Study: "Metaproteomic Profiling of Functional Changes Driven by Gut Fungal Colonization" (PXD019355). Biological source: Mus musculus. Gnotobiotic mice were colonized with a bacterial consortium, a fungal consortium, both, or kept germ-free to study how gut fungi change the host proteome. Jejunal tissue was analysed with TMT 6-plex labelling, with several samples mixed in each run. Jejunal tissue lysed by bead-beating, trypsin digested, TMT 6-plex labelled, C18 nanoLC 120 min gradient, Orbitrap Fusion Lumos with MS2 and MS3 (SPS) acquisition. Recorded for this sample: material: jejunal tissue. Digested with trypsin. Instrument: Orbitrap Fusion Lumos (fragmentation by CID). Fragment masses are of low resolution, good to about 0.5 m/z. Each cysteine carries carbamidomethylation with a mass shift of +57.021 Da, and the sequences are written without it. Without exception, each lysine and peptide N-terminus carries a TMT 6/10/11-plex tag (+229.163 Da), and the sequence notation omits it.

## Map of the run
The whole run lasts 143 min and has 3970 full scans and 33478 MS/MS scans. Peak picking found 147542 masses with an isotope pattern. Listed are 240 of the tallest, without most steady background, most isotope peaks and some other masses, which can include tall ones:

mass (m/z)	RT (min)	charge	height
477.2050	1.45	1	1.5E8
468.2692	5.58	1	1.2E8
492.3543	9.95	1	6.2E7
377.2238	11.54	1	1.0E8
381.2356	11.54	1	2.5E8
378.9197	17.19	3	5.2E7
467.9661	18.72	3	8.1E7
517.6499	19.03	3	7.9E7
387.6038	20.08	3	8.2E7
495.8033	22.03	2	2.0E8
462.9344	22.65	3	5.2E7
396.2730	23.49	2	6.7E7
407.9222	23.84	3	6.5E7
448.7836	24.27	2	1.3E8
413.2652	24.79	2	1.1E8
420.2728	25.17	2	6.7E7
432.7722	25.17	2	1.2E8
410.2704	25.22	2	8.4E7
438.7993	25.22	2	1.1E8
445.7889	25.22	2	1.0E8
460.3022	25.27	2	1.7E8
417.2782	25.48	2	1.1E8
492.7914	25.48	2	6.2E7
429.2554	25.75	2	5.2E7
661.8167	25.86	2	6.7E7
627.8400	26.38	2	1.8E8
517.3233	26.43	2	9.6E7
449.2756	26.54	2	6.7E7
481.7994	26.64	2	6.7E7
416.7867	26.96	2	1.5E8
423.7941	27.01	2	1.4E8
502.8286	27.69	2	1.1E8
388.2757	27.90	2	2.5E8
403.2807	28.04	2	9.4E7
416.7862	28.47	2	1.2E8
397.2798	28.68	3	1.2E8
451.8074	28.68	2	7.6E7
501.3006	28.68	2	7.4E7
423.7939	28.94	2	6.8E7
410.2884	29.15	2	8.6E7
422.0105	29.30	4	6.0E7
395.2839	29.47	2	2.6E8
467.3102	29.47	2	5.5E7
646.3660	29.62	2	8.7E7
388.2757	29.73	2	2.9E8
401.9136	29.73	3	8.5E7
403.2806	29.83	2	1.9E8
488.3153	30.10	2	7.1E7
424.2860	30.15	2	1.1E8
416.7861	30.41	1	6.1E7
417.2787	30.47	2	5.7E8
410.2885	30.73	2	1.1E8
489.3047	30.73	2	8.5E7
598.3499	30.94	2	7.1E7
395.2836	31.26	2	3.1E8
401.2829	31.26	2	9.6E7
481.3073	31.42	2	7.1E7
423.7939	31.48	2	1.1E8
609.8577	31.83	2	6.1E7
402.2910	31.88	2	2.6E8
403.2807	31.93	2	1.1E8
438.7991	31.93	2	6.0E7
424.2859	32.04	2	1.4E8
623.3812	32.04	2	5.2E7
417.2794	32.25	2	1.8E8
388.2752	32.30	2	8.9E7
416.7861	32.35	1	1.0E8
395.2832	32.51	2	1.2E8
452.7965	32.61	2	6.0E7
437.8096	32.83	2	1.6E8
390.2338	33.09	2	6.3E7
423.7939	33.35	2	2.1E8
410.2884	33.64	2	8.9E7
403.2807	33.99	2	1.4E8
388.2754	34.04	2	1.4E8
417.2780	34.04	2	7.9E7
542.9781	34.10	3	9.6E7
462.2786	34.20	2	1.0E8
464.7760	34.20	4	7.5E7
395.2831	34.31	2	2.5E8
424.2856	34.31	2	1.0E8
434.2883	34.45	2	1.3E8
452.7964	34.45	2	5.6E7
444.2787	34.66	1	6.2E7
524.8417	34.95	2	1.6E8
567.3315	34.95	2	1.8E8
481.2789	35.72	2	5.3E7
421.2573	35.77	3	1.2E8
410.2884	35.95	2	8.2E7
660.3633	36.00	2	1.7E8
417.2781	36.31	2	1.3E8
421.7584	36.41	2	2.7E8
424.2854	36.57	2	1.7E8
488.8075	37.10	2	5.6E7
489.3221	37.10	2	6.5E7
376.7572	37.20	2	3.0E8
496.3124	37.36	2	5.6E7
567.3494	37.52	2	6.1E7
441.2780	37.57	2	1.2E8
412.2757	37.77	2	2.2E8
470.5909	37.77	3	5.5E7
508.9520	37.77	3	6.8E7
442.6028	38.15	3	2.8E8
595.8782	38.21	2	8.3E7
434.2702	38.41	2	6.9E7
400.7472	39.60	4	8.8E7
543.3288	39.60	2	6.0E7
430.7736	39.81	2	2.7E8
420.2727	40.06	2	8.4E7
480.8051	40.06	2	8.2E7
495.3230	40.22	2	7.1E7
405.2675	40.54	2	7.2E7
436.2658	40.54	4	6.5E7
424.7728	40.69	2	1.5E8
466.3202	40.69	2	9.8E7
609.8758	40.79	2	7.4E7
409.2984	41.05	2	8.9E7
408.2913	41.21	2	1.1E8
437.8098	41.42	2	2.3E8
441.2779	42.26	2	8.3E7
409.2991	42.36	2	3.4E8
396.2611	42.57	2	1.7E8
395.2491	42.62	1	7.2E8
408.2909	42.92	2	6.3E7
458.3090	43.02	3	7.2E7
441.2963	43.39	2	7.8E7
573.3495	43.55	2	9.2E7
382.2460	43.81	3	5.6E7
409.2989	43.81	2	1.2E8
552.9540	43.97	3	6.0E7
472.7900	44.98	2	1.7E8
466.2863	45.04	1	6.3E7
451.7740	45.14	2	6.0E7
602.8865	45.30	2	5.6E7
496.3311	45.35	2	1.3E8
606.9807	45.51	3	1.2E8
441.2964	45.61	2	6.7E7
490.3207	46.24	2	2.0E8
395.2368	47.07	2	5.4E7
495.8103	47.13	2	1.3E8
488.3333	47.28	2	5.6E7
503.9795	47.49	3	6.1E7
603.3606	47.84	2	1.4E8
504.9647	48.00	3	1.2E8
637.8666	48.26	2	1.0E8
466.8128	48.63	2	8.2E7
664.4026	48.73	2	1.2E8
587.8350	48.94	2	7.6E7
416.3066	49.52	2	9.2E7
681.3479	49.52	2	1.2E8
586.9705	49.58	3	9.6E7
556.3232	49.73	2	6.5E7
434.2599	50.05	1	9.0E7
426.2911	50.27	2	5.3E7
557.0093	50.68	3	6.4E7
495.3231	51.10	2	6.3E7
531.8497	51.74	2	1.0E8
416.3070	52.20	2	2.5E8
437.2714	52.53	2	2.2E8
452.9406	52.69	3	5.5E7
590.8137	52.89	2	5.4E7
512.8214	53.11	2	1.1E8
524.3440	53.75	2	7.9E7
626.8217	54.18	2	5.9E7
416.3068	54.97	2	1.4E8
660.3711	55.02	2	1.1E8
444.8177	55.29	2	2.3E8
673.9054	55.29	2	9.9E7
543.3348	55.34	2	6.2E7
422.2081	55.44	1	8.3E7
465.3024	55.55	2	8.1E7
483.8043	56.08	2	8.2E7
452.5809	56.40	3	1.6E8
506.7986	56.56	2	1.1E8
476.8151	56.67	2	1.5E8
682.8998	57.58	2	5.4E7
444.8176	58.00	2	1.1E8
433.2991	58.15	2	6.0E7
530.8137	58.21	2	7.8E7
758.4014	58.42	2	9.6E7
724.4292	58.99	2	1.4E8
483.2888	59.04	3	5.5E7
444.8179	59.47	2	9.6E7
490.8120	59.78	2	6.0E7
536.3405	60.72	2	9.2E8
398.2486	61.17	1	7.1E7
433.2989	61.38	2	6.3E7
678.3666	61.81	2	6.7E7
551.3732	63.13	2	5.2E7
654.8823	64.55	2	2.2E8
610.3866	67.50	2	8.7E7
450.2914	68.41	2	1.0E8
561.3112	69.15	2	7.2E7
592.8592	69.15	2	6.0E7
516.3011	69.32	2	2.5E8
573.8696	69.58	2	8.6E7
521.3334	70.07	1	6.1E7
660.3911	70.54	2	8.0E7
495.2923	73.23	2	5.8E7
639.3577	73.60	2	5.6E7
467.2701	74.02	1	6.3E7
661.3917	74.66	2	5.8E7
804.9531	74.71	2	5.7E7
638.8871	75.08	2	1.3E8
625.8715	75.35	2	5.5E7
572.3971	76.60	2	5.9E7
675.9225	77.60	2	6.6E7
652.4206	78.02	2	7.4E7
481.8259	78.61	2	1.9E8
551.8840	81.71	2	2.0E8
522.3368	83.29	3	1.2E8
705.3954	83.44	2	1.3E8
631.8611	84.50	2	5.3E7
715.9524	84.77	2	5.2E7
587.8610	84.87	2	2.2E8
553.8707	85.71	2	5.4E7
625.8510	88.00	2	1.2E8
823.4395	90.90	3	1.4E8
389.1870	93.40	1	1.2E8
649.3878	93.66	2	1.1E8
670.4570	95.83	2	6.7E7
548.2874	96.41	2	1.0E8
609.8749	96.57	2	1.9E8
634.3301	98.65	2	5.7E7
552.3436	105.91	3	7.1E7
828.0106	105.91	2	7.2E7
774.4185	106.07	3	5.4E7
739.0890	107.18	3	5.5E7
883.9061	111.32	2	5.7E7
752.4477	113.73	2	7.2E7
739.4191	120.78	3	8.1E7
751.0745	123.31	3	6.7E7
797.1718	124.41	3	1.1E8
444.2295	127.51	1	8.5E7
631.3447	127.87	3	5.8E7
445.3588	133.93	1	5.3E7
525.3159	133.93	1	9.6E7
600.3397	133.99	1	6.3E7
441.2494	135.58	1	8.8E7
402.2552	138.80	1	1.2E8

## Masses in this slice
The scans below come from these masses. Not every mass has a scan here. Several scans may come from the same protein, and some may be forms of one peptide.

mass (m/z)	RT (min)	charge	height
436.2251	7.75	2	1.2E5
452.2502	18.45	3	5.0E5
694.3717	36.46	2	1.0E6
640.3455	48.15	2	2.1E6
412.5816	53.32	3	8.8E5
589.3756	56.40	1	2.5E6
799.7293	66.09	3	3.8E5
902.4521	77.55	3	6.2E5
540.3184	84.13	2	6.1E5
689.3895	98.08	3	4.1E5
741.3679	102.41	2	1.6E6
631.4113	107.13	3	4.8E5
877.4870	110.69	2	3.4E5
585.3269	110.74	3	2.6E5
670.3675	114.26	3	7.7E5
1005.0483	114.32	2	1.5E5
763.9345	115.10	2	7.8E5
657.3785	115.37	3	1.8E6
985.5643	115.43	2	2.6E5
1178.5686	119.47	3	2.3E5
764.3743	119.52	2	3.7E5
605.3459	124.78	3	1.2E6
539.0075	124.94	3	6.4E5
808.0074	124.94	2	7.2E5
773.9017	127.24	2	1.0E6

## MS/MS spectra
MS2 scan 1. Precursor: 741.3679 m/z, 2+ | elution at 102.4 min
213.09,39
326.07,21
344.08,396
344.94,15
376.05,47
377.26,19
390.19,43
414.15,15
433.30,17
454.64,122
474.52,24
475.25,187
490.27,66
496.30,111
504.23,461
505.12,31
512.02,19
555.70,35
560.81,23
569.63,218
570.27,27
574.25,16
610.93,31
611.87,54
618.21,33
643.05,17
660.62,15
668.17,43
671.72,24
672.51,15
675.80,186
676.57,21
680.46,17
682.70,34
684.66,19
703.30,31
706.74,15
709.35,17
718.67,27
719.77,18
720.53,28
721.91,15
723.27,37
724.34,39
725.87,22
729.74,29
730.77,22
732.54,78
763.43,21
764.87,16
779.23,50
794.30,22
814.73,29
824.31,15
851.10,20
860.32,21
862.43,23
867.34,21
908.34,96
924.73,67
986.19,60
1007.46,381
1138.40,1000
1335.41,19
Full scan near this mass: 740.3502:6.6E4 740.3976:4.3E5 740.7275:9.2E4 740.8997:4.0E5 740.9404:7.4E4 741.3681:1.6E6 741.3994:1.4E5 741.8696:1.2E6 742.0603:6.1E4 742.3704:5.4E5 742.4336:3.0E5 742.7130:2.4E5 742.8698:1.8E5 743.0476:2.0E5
Labelled peaks: 344.08 -> y3; 475.25 -> y4; 703.30 -> y6; 496.30 -> b2; 779.23 -> b4; 908.34 -> b5; 454.64 -> b5^2; 1007.46 -> b6; 504.23 -> b6^2; 1138.40 -> b7; 569.63 -> b7^2; 675.80 -> b9^2; 326.07 -> y3-18
Call: EHPWEVMPDL
Match probability: 0.99
Could also be: -

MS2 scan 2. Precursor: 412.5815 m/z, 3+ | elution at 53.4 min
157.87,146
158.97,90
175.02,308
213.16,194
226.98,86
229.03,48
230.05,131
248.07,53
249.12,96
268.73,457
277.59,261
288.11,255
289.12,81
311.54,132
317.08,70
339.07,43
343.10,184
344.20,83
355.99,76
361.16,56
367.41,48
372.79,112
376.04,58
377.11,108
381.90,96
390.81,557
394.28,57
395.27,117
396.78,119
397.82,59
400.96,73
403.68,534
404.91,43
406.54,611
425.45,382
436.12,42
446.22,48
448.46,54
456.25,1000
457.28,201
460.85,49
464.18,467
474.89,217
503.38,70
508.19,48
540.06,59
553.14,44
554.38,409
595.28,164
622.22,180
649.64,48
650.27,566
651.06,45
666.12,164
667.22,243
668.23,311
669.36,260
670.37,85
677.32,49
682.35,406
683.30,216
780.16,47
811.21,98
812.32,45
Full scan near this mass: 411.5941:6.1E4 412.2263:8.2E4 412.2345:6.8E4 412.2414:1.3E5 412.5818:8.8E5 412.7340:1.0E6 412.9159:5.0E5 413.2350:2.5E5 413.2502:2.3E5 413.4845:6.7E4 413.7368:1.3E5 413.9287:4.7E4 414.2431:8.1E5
Labelled peaks: 175.02 -> y1; 288.11 -> y2; 213.16 -> y3^2; 554.38 -> y4; 277.59 -> y4^2; 390.81 -> y6^2; 343.10 -> b1; 456.25 -> b2; 682.35 -> b4; 474.89 -> b6^2; 457.28 -> b2 13C
Call: LLPEEHLR
Match probability: 0.99
Could also be: -

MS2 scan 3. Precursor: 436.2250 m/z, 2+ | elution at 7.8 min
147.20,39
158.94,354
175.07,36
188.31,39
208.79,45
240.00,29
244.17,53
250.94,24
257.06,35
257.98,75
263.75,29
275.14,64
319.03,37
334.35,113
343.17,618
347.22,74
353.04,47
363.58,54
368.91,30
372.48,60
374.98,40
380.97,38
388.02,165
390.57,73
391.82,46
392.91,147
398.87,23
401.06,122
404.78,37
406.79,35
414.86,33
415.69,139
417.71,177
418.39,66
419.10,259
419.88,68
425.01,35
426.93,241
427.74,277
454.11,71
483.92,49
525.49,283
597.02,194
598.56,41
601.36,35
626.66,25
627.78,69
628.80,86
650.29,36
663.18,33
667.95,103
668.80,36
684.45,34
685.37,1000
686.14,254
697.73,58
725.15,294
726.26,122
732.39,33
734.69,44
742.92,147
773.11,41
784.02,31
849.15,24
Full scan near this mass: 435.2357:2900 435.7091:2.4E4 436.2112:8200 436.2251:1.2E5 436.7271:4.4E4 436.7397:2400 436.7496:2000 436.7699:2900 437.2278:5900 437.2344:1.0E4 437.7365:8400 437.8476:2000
Labelled peaks: nothing assigned
Call: unassigned

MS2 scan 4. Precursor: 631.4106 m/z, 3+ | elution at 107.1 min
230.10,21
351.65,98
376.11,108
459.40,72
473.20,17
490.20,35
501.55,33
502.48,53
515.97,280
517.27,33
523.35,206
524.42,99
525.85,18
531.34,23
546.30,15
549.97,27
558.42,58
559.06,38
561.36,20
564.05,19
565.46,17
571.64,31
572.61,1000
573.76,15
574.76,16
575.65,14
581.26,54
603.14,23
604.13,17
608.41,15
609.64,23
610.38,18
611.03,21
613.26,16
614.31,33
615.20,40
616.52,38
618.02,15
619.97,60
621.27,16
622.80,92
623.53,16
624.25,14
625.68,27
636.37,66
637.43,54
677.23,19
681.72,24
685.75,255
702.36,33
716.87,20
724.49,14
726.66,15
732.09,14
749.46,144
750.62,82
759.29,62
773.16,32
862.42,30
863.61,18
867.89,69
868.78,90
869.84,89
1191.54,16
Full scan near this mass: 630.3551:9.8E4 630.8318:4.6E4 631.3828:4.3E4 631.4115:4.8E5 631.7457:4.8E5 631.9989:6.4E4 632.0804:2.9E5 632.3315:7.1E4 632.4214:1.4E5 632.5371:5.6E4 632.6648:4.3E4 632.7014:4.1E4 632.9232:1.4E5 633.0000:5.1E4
Labelled peaks: 376.11 -> y1; 523.35 -> y2; 636.37 -> y3; 749.46 -> y4; 862.42 -> y5; 702.36 -> b2; 351.65 -> b2^2; 459.40 -> b4^2; 515.97 -> b5^2; 572.61 -> b6^2; 685.75 -> b8^2; 619.97 -> b7-18^2; 750.62 -> y4 13C; 863.61 -> y5 13C
Call: KDTNLLILFK
Match probability: 0.99
Could also be: -

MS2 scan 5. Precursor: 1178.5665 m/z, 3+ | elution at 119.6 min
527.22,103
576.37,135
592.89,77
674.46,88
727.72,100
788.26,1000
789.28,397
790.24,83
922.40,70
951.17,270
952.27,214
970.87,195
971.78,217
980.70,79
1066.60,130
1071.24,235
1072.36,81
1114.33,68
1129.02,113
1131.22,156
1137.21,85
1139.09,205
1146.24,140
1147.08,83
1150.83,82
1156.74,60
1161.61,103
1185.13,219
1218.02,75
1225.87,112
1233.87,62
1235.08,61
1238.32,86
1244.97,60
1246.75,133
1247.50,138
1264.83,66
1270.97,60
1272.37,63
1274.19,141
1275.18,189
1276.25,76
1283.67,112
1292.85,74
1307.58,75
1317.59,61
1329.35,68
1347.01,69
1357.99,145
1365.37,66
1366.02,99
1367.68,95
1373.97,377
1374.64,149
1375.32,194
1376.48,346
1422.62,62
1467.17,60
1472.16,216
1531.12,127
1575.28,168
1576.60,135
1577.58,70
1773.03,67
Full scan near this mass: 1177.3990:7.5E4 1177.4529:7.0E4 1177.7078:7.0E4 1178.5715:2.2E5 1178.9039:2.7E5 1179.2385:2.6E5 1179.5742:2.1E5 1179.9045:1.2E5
Labelled peaks: 576.37 -> y5; 788.26 -> y7; 951.17 -> y8; 1114.33 -> y9; 1274.19 -> y10; 1375.32 -> y11; 527.22 -> b3; 1373.97 -> b23^2; 970.87 -> b17-18^2; 789.28 -> y7 13C
Call: SPIFGPQEVSSIEGDSVSITCYYPDTSVNR
Match probability: 0.90
Could also be: -

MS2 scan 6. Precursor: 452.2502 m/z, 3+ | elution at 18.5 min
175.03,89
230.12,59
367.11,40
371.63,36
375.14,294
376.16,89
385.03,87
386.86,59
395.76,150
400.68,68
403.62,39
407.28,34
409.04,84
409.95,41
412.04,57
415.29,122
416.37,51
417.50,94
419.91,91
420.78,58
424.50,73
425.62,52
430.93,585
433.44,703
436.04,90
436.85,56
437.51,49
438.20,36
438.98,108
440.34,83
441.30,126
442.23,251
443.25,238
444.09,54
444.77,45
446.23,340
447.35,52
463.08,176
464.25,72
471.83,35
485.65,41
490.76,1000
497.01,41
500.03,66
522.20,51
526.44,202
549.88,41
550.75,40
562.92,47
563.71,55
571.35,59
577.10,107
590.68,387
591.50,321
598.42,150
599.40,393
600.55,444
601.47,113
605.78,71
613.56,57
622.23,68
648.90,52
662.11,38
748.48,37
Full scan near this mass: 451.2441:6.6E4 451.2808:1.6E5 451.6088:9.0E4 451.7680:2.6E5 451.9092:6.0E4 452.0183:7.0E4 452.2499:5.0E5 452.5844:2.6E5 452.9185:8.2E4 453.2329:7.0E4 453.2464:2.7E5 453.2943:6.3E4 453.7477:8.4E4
Labelled peaks: 175.03 -> y1; 375.14 -> y3; 385.03 -> y6^2; 433.44 -> b3^2; 490.76 -> b4^2; 526.44 -> b5^2; 590.68 -> b6^2; 446.23 -> p-18^3; 376.16 -> y3 13C
Call: KYDDAER
Match probability: 0.95
Could also be: -

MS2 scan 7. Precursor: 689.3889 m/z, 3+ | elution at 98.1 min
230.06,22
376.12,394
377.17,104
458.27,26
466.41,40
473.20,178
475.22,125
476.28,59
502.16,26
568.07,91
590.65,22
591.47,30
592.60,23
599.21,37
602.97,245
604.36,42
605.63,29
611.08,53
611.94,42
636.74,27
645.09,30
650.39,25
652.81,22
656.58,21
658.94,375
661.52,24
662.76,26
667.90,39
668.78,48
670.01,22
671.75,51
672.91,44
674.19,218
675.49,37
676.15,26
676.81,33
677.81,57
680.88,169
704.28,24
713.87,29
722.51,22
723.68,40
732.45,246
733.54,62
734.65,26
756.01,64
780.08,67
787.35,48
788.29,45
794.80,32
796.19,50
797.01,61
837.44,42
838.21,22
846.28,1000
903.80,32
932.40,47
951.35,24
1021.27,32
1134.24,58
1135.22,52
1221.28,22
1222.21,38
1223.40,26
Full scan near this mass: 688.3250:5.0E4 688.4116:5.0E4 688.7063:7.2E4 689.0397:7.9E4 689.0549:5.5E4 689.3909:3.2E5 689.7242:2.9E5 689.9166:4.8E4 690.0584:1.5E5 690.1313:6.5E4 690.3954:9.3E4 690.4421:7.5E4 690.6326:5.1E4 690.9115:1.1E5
Labelled peaks: 376.12 -> y1; 475.22 -> y2; 932.40 -> y6; 1021.27 -> b8; 568.07 -> b9^2; 658.94 -> b11-18^2; 732.45 -> y4 or b12^2; 846.28 -> b14^2 or b6-17
Call: FGVNESTGLSLEQVK
Match probability: 0.99
Could also be: -

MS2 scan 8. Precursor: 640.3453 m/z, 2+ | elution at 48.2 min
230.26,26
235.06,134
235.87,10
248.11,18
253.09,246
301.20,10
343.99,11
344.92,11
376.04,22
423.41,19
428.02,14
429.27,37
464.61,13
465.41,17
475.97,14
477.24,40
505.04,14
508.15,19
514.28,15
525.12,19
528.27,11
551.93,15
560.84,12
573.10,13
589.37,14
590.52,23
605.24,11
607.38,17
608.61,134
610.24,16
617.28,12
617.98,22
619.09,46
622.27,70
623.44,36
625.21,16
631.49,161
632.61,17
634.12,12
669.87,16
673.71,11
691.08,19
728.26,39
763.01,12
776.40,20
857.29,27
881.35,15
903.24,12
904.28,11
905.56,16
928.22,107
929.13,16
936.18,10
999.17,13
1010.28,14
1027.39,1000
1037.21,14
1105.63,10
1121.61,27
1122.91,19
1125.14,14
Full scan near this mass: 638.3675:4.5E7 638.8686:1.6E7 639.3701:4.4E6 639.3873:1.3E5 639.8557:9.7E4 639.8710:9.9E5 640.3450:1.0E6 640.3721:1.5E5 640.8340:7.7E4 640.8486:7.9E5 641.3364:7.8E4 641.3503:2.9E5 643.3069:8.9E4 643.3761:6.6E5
Labelled peaks: 253.09 -> y2; 728.26 -> b5; 857.29 -> b6; 928.22 -> b7; 1027.39 -> b8; 235.06 -> y2-18; 631.49 -> p-18^2; 929.13 -> b7 13C
Call: VVNGEEAVPH
Match probability: 0.98
Could also be: -

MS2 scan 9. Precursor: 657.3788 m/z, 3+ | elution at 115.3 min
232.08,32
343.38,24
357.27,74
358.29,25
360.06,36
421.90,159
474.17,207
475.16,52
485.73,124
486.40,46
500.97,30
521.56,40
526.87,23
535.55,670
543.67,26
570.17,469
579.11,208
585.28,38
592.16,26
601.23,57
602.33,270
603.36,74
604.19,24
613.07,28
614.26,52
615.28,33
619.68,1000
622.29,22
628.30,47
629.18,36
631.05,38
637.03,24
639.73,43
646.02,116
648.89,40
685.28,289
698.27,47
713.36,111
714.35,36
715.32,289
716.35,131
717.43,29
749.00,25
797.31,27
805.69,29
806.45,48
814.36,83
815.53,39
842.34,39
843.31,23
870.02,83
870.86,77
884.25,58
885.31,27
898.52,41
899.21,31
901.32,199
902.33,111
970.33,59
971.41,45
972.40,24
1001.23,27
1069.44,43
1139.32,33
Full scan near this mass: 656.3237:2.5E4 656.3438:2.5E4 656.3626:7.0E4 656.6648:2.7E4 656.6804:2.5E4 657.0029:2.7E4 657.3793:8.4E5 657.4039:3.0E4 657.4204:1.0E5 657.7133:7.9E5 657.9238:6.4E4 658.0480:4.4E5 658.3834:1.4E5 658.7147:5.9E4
Labelled peaks: 232.08 -> y2; 360.06 -> y3; 474.17 -> y4; 602.33 -> y5; 715.32 -> y6; 814.36 -> y7; 901.32 -> y8; 614.26 -> b4; 713.36 -> b5; 842.34 -> b6; 421.90 -> b6^2; 485.73 -> b7^2; 535.55 -> b8^2; 579.11 -> b9^2; 628.30 -> b10^2; 749.00 -> b12^2; 870.02 -> b14^2; 898.52 -> b15^2; 698.27 -> y6-17; 570.17 -> b9-18^2; 475.16 -> y4 13C; 603.36 -> y5 13C; 714.35 -> b5 13C; 716.35 -> y6 13C; 815.53 -> y7 13C; 843.31 -> b6 13C; 902.33 -> y8 13C
Call: LASIVEQVSVLQNQGR
Match probability: 0.99
Could also be: -

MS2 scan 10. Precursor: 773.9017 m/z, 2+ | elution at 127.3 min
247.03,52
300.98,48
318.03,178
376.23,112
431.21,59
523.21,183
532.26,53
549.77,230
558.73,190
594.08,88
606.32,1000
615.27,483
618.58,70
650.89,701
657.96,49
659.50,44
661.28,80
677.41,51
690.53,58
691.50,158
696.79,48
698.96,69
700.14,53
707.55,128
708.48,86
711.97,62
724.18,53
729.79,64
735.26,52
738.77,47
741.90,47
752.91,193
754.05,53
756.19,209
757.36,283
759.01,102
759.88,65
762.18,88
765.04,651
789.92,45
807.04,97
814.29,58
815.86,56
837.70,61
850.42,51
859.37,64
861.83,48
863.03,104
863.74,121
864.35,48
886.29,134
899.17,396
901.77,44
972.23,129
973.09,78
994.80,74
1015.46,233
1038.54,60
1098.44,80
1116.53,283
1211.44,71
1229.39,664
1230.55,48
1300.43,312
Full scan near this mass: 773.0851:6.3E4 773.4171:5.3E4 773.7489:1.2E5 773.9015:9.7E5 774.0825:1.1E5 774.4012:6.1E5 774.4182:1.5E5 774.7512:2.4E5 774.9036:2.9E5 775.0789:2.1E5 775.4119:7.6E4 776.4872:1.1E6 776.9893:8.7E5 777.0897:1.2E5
Labelled peaks: 247.03 -> y2; 318.03 -> y3; 431.21 -> y4; 532.26 -> y5; 661.28 -> y6; 757.36 -> b4; 1015.46 -> b6; 1116.53 -> b7; 1229.39 -> b8; 1300.43 -> b9; 300.98 -> y3-17; 1098.44 -> b7-18; 886.29 -> y8-17 or b5; 765.04 -> p-18^2; 1230.55 -> b8 13C
Call: IDWIEETIANN
Match probability: 0.99
Could also be: -

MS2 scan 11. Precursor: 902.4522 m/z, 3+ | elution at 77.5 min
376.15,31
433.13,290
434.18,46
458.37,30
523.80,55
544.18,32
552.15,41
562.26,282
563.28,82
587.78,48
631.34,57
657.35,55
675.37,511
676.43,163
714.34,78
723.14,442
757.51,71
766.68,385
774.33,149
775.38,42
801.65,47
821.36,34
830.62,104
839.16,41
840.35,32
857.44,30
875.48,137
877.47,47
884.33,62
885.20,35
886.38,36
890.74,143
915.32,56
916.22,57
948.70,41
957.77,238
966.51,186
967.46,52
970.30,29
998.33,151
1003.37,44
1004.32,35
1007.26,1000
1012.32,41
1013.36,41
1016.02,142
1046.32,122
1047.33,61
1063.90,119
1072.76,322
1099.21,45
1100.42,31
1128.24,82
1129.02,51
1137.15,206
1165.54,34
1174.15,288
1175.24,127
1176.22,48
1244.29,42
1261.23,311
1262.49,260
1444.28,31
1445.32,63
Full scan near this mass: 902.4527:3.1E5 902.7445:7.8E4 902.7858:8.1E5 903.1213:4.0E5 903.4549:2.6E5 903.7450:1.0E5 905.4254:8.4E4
Labelled peaks: 376.15 -> y1; 433.13 -> y2; 562.26 -> y3; 675.37 -> y4; 774.33 -> y5; 875.48 -> y6; 1003.37 -> y7; 723.14 -> y11^2; 766.68 -> y12^2; 830.62 -> y14^2; 915.32 -> b7; 1046.32 -> b8; 1174.15 -> b10; 1261.23 -> b11; 631.34 -> b11^2; 966.51 -> b17^2; 1016.02 -> b18^2; 1072.76 -> b19^2; 1137.15 -> b20^2; 1165.54 -> b21^2; 657.35 -> y4-18; 857.44 -> y6-18; 1007.26 -> b18-18^2; 957.77 -> b17-18^2 or b17-17^2; 1063.90 -> b19-18^2 or b19-17^2; 434.18 -> y2 13C; 563.28 -> y3 13C; 676.43 -> y4 13C; 775.38 -> y5 13C; 1004.32 -> y7 13C; 1047.33 -> b8 13C; 1175.24 -> b10 13C
Call: DLGGNDNMGASPDTQQTVIEGK
Match probability: 0.99
Could also be: -

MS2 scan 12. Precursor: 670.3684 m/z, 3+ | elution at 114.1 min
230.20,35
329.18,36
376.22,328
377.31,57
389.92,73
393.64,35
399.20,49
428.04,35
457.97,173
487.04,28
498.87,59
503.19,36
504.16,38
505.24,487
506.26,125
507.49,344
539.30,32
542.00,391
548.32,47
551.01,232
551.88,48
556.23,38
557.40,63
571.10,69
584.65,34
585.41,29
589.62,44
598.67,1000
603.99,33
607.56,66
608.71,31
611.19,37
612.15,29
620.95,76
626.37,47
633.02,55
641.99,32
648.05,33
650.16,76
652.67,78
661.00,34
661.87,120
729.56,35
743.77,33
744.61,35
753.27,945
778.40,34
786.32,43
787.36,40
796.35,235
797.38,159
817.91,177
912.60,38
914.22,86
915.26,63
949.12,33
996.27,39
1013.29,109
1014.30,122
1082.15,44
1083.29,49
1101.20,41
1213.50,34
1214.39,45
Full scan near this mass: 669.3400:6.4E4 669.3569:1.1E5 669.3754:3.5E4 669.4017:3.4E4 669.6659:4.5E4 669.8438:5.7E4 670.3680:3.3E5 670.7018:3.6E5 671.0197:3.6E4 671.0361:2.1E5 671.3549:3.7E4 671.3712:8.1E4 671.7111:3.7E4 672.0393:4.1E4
Labelled peaks: 376.22 -> y1; 505.24 -> y2; 796.35 -> y4; 548.32 -> y7^2; 503.19 -> b2; 786.32 -> b4; 914.22 -> b5; 457.97 -> b5^2; 1013.29 -> b6; 507.49 -> b6^2; 551.01 -> b7^2; 1213.50 -> b8; 753.27 -> b10^2; 817.91 -> b11^2; 778.40 -> y4-18; 542.00 -> b7-18^2; 377.31 -> y1 13C; 506.26 -> y2 13C; 915.26 -> b5 13C
Call: SWPWQVSLQYEK
Match probability: 0.99
Could also be: -

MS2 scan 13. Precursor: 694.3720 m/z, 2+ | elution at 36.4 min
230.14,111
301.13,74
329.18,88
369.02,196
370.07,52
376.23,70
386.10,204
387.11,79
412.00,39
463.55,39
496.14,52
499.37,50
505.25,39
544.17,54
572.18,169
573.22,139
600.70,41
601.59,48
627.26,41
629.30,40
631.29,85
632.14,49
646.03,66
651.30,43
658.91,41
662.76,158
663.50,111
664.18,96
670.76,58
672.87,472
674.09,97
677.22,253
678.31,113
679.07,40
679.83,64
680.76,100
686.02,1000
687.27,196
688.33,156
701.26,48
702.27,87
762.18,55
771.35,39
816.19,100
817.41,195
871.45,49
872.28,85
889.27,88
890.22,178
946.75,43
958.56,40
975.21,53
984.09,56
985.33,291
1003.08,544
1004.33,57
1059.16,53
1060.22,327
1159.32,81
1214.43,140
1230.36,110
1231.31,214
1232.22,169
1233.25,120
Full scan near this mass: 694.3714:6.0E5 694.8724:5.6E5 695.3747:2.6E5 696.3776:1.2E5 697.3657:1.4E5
Labelled peaks: 386.10 -> y3; 499.37 -> y4; 816.19 -> y7; 329.18 -> b1; 572.18 -> b3; 701.26 -> b4; 889.27 -> b6; 369.02 -> y3-17; 771.35 -> b5-17; 871.45 -> b6-18; 872.28 -> b6-17; 985.33 -> b7-17; 301.13 -> a1; 544.17 -> a3; 370.07 -> y3-17 13C
Call: VNEESTIPNR
Match probability: 0.99
Could also be: -

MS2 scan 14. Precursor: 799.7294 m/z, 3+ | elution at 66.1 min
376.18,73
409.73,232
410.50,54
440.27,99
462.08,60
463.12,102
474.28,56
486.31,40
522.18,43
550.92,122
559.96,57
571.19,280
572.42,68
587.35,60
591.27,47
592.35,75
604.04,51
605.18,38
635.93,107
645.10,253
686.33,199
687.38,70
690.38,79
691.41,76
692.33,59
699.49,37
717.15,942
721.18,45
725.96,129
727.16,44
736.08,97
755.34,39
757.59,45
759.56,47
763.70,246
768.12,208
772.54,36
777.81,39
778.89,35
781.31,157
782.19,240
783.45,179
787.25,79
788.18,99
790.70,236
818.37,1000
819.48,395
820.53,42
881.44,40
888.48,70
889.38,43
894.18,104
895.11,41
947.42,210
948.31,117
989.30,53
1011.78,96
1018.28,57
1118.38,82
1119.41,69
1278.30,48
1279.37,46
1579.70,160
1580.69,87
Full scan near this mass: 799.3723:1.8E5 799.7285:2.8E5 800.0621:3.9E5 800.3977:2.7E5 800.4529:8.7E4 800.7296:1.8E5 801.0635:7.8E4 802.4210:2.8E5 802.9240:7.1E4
Labelled peaks: 376.18 -> y1; 463.12 -> y2; 592.35 -> y3; 721.18 -> y4; 818.37 -> y5; 409.73 -> y5^2; 947.42 -> y6; 755.34 -> y11^2; 587.35 -> b3; 686.33 -> b4; 787.25 -> b5; 888.48 -> b6; 1118.38 -> b8; 690.38 -> b10^2; 725.96 -> b11^2; 1579.70 -> b12; 790.70 -> b12^2; 1011.78 -> b16^2; 550.92 -> b8-18^2; 717.15 -> b11-18^2; 781.31 -> b12-18^2; 687.38 -> b4 13C; 819.48 -> y5 13C; 889.38 -> b6 13C; 948.31 -> y6 13C; 1580.69 -> b12 13C
Call: DEIVTTTECTAEPEESK
Match probability: 0.99
Could also be: -

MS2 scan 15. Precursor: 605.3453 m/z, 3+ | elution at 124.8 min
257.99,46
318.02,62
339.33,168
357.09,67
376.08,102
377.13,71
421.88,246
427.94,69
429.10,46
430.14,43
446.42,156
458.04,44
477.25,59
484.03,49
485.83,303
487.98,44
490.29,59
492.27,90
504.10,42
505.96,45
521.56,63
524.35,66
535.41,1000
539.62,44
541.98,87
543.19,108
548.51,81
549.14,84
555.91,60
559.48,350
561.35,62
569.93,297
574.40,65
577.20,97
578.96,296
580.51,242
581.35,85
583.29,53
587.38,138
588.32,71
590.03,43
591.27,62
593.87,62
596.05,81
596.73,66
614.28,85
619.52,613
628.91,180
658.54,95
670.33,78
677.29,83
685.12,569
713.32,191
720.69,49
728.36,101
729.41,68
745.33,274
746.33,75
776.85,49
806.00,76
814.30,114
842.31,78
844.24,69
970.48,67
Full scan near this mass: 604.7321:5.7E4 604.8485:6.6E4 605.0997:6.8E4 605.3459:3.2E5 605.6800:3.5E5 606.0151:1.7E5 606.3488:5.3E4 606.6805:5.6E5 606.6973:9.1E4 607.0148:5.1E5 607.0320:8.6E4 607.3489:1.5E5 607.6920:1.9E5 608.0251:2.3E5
Compared with scan 9, the neutral mass is about 156.10 Da lighter. Recurring here: scan 9's b4, b7^2, b8^2 and b9^2. Moved by the same mass: that scan's y5 to 446.42 (y4 here), y6 to 559.48 (y5 here), y7 to 658.54 (y6 here), y8 to 745.33 (y7 here).
Labelled peaks: 446.42 -> y4; 559.48 -> y5; 658.54 -> y6; 745.33 -> y7; 614.28 -> b4; 485.83 -> b7^2; 535.41 -> b8^2; 578.96 -> b9^2; 685.12 -> b11^2; 806.00 -> b13^2; 569.93 -> b9-18^2; 619.52 -> b10-18^2; 746.33 -> y7 13C
Call: LASIVEQVSVLQNQG
Match probability: 0.99
Could also be: -

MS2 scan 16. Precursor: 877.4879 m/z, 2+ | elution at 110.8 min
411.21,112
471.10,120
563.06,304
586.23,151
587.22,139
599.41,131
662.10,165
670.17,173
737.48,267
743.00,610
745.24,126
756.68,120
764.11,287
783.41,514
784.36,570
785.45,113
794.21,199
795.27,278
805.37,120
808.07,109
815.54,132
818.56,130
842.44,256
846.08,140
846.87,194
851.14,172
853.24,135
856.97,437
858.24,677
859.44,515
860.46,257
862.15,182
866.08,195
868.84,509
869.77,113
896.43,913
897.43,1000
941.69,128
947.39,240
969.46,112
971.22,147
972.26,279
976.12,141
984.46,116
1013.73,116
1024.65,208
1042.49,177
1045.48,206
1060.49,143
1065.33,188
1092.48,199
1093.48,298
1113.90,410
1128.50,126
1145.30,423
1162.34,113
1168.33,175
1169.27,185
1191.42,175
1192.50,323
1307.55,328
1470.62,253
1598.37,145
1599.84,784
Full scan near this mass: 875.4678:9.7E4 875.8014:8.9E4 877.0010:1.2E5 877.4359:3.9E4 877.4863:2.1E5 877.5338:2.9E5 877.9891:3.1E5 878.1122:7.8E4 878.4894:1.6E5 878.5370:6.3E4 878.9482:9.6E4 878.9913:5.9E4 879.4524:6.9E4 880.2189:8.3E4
Labelled peaks: 563.06 -> y4; 662.10 -> y5; 858.24 -> y7; 971.22 -> y8; 471.10 -> b2; 599.41 -> b3; 670.17 -> b4; 783.41 -> b5; 896.43 -> b6; 1092.48 -> b8; 868.84 -> p-18^2
Call: LQQALLPVVDYEH
Match probability: 0.95
Could also be: -

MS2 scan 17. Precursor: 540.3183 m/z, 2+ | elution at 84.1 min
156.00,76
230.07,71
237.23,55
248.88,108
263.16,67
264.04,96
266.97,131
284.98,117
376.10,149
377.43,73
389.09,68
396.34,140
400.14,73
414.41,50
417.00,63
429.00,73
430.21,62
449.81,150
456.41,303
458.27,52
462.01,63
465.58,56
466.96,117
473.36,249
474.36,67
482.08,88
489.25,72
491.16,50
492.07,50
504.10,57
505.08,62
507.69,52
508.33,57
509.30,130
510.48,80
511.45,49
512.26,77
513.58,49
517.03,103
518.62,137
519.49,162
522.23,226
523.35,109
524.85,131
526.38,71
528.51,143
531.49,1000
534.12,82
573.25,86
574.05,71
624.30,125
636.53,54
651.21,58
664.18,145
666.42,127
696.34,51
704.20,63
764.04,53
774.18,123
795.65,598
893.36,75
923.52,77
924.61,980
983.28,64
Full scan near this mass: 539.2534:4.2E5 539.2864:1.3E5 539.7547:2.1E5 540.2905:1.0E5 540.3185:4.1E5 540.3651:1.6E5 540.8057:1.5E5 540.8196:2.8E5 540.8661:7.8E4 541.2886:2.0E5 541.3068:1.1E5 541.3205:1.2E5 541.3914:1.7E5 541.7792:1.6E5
Labelled peaks: 156.00 -> y1; 284.98 -> y2; 624.30 -> y5; 456.41 -> b2; 666.42 -> b4; 795.65 -> b5; 924.61 -> b6; 509.30 -> y4-18; 531.49 -> p-18^2
Call: LLPLEEH
Match probability: 0.95
Could also be: -

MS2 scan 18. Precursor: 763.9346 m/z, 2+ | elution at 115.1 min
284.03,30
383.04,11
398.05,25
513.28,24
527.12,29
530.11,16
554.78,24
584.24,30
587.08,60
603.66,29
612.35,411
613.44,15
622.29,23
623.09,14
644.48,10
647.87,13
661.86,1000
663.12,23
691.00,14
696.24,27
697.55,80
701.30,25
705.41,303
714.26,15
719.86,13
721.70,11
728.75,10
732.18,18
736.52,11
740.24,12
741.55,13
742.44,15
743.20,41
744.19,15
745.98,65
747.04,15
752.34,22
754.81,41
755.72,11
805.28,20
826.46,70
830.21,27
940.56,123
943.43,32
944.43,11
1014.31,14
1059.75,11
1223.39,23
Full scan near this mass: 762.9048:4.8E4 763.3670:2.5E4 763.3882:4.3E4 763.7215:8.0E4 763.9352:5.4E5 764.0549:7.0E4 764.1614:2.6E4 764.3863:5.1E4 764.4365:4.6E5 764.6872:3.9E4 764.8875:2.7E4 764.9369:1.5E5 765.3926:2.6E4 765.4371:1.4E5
Labelled peaks: 587.08 -> y6; 701.30 -> y7; 830.21 -> y8; 943.43 -> y9; 513.28 -> b3; 584.24 -> b4; 697.55 -> b5; 826.46 -> b6; 940.56 -> b7; 754.81 -> p-18^2; 944.43 -> y9 13C
Call: AIVAIENPADVSV
Match probability: 0.90
Could also be: -

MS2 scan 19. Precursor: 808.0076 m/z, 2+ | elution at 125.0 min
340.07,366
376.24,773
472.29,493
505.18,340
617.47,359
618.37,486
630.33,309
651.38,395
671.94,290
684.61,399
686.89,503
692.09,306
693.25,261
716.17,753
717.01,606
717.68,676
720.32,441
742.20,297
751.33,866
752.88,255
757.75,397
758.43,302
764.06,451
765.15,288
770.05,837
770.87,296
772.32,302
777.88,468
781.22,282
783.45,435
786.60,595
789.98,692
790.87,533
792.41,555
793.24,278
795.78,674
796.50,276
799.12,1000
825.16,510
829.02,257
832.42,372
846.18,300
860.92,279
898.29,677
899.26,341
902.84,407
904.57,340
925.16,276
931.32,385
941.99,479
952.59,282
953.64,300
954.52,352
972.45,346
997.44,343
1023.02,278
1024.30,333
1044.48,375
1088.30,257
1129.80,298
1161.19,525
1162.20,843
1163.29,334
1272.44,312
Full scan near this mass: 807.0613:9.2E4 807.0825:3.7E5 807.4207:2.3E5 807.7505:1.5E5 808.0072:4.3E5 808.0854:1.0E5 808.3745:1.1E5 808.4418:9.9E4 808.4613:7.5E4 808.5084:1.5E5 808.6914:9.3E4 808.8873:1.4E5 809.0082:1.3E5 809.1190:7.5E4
Labelled peaks: 376.24 -> y1; 505.18 -> y2; 618.37 -> y3; 832.42 -> y5; 1044.48 -> y7; 472.29 -> b2; 783.45 -> b5; 799.12 -> p-18^2
Call: IEVLVDVLEK
Match probability: 0.99
Could also be: -

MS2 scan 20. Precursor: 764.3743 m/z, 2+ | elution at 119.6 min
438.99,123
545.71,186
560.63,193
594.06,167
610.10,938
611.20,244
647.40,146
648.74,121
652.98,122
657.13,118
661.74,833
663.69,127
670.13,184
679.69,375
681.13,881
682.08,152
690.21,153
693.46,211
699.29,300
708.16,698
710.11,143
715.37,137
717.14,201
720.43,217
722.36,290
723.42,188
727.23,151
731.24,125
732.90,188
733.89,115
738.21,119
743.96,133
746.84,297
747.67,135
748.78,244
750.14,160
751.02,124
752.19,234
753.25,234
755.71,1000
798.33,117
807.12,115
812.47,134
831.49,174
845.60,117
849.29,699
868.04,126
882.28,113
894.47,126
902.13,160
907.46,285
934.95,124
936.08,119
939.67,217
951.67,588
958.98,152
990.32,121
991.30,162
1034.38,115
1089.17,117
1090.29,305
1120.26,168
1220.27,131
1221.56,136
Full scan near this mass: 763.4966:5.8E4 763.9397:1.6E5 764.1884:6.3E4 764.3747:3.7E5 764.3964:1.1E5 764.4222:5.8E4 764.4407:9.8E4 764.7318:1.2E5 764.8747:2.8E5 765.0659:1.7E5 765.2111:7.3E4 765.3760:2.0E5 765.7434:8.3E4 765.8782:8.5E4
Labelled peaks: 438.99 -> y4; 990.32 -> b7; 812.47 -> b6-18; 755.71 -> p-18^2
Call: ITESIGCVMTGM
Match probability: 0.50
Could also be: none of these (confidence 0.50)

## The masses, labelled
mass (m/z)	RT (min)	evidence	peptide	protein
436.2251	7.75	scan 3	unlabelled	-
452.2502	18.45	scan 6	KYDDAER	Eef1d
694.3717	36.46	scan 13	VNEESTIPNR	Pigr
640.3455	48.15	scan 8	VVNGEEAVPH	Cela3b
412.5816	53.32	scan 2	LLPEEHLR	B4galnt2
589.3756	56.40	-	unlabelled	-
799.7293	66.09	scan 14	DEIVTTTECTAEPEESK	Pigr
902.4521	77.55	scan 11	DLGGNDNMGASPDTQQTVIEGK	Pigr
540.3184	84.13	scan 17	LLPLEEH	Ehd1 (or a close relative)
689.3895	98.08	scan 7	FGVNESTGLSLEQVK	Atp2a2
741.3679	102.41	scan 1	EHPWEVMPDL	Rpsa
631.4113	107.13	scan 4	KDTNLLILFK	Ssb
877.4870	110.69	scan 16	LQQALLPVVDYEH	Cela3b
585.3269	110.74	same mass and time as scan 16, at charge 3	LQQALLPVVDYEH	Cela3b
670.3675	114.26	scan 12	SWPWQVSLQYEK	Cela3b
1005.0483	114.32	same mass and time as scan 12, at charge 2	SWPWQVSLQYEK	Cela3b
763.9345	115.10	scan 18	AIVAIENPADVSV	Rpsa
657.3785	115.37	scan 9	LASIVEQVSVLQNQGR	Aldh18a1
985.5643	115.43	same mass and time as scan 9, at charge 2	LASIVEQVSVLQNQGR	Aldh18a1
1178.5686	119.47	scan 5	SPIFGPQEVSSIEGDSVSITCYYPDTSVNR	Pigr
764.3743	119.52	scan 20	ITESIGCVMTGM (only a guess)	Psma6, if the peptide is right
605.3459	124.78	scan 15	LASIVEQVSVLQNQG	Aldh18a1
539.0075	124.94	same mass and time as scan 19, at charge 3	IEVLVDVLEK	B4galnt2
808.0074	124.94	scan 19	IEVLVDVLEK	B4galnt2
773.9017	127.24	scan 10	IDWIEETIANN	Cela3b

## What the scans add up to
- Scans 1 and 18: 2 peptides of Small ribosomal subunit protein uS2 (Rpsa, P14206). These scans cover residues 64-76 and 192-201 of its 295 residues.
- Scans 2 and 19: 2 peptides of Beta-1,4 N-acetylgalactosaminyltransferase 2 (B4galnt2, Q09199). These scans cover residues 60-67 and 355-364 of its 510 residues.
- Scans 5, 11, 13 and 14: 4 peptides of Polymeric immunoglobulin receptor (Pigr, O70570). These scans cover residues 20-49, 345-354 and 698-736 of its 771 residues.
- Scans 8, 10, 12 and 16: 4 peptides of Chymotrypsin-like elastase family member 3B (Cela3b, Q9CQ52). These scans cover residues 28-49, 174-186 and 259-269 of its 269 residues.
- Scans 9 and 15: 2 peptides of Delta-1-pyrroline-5-carboxylate synthase (Aldh18a1, Q9Z110). These scans cover residues 95-110 of its 795 residues.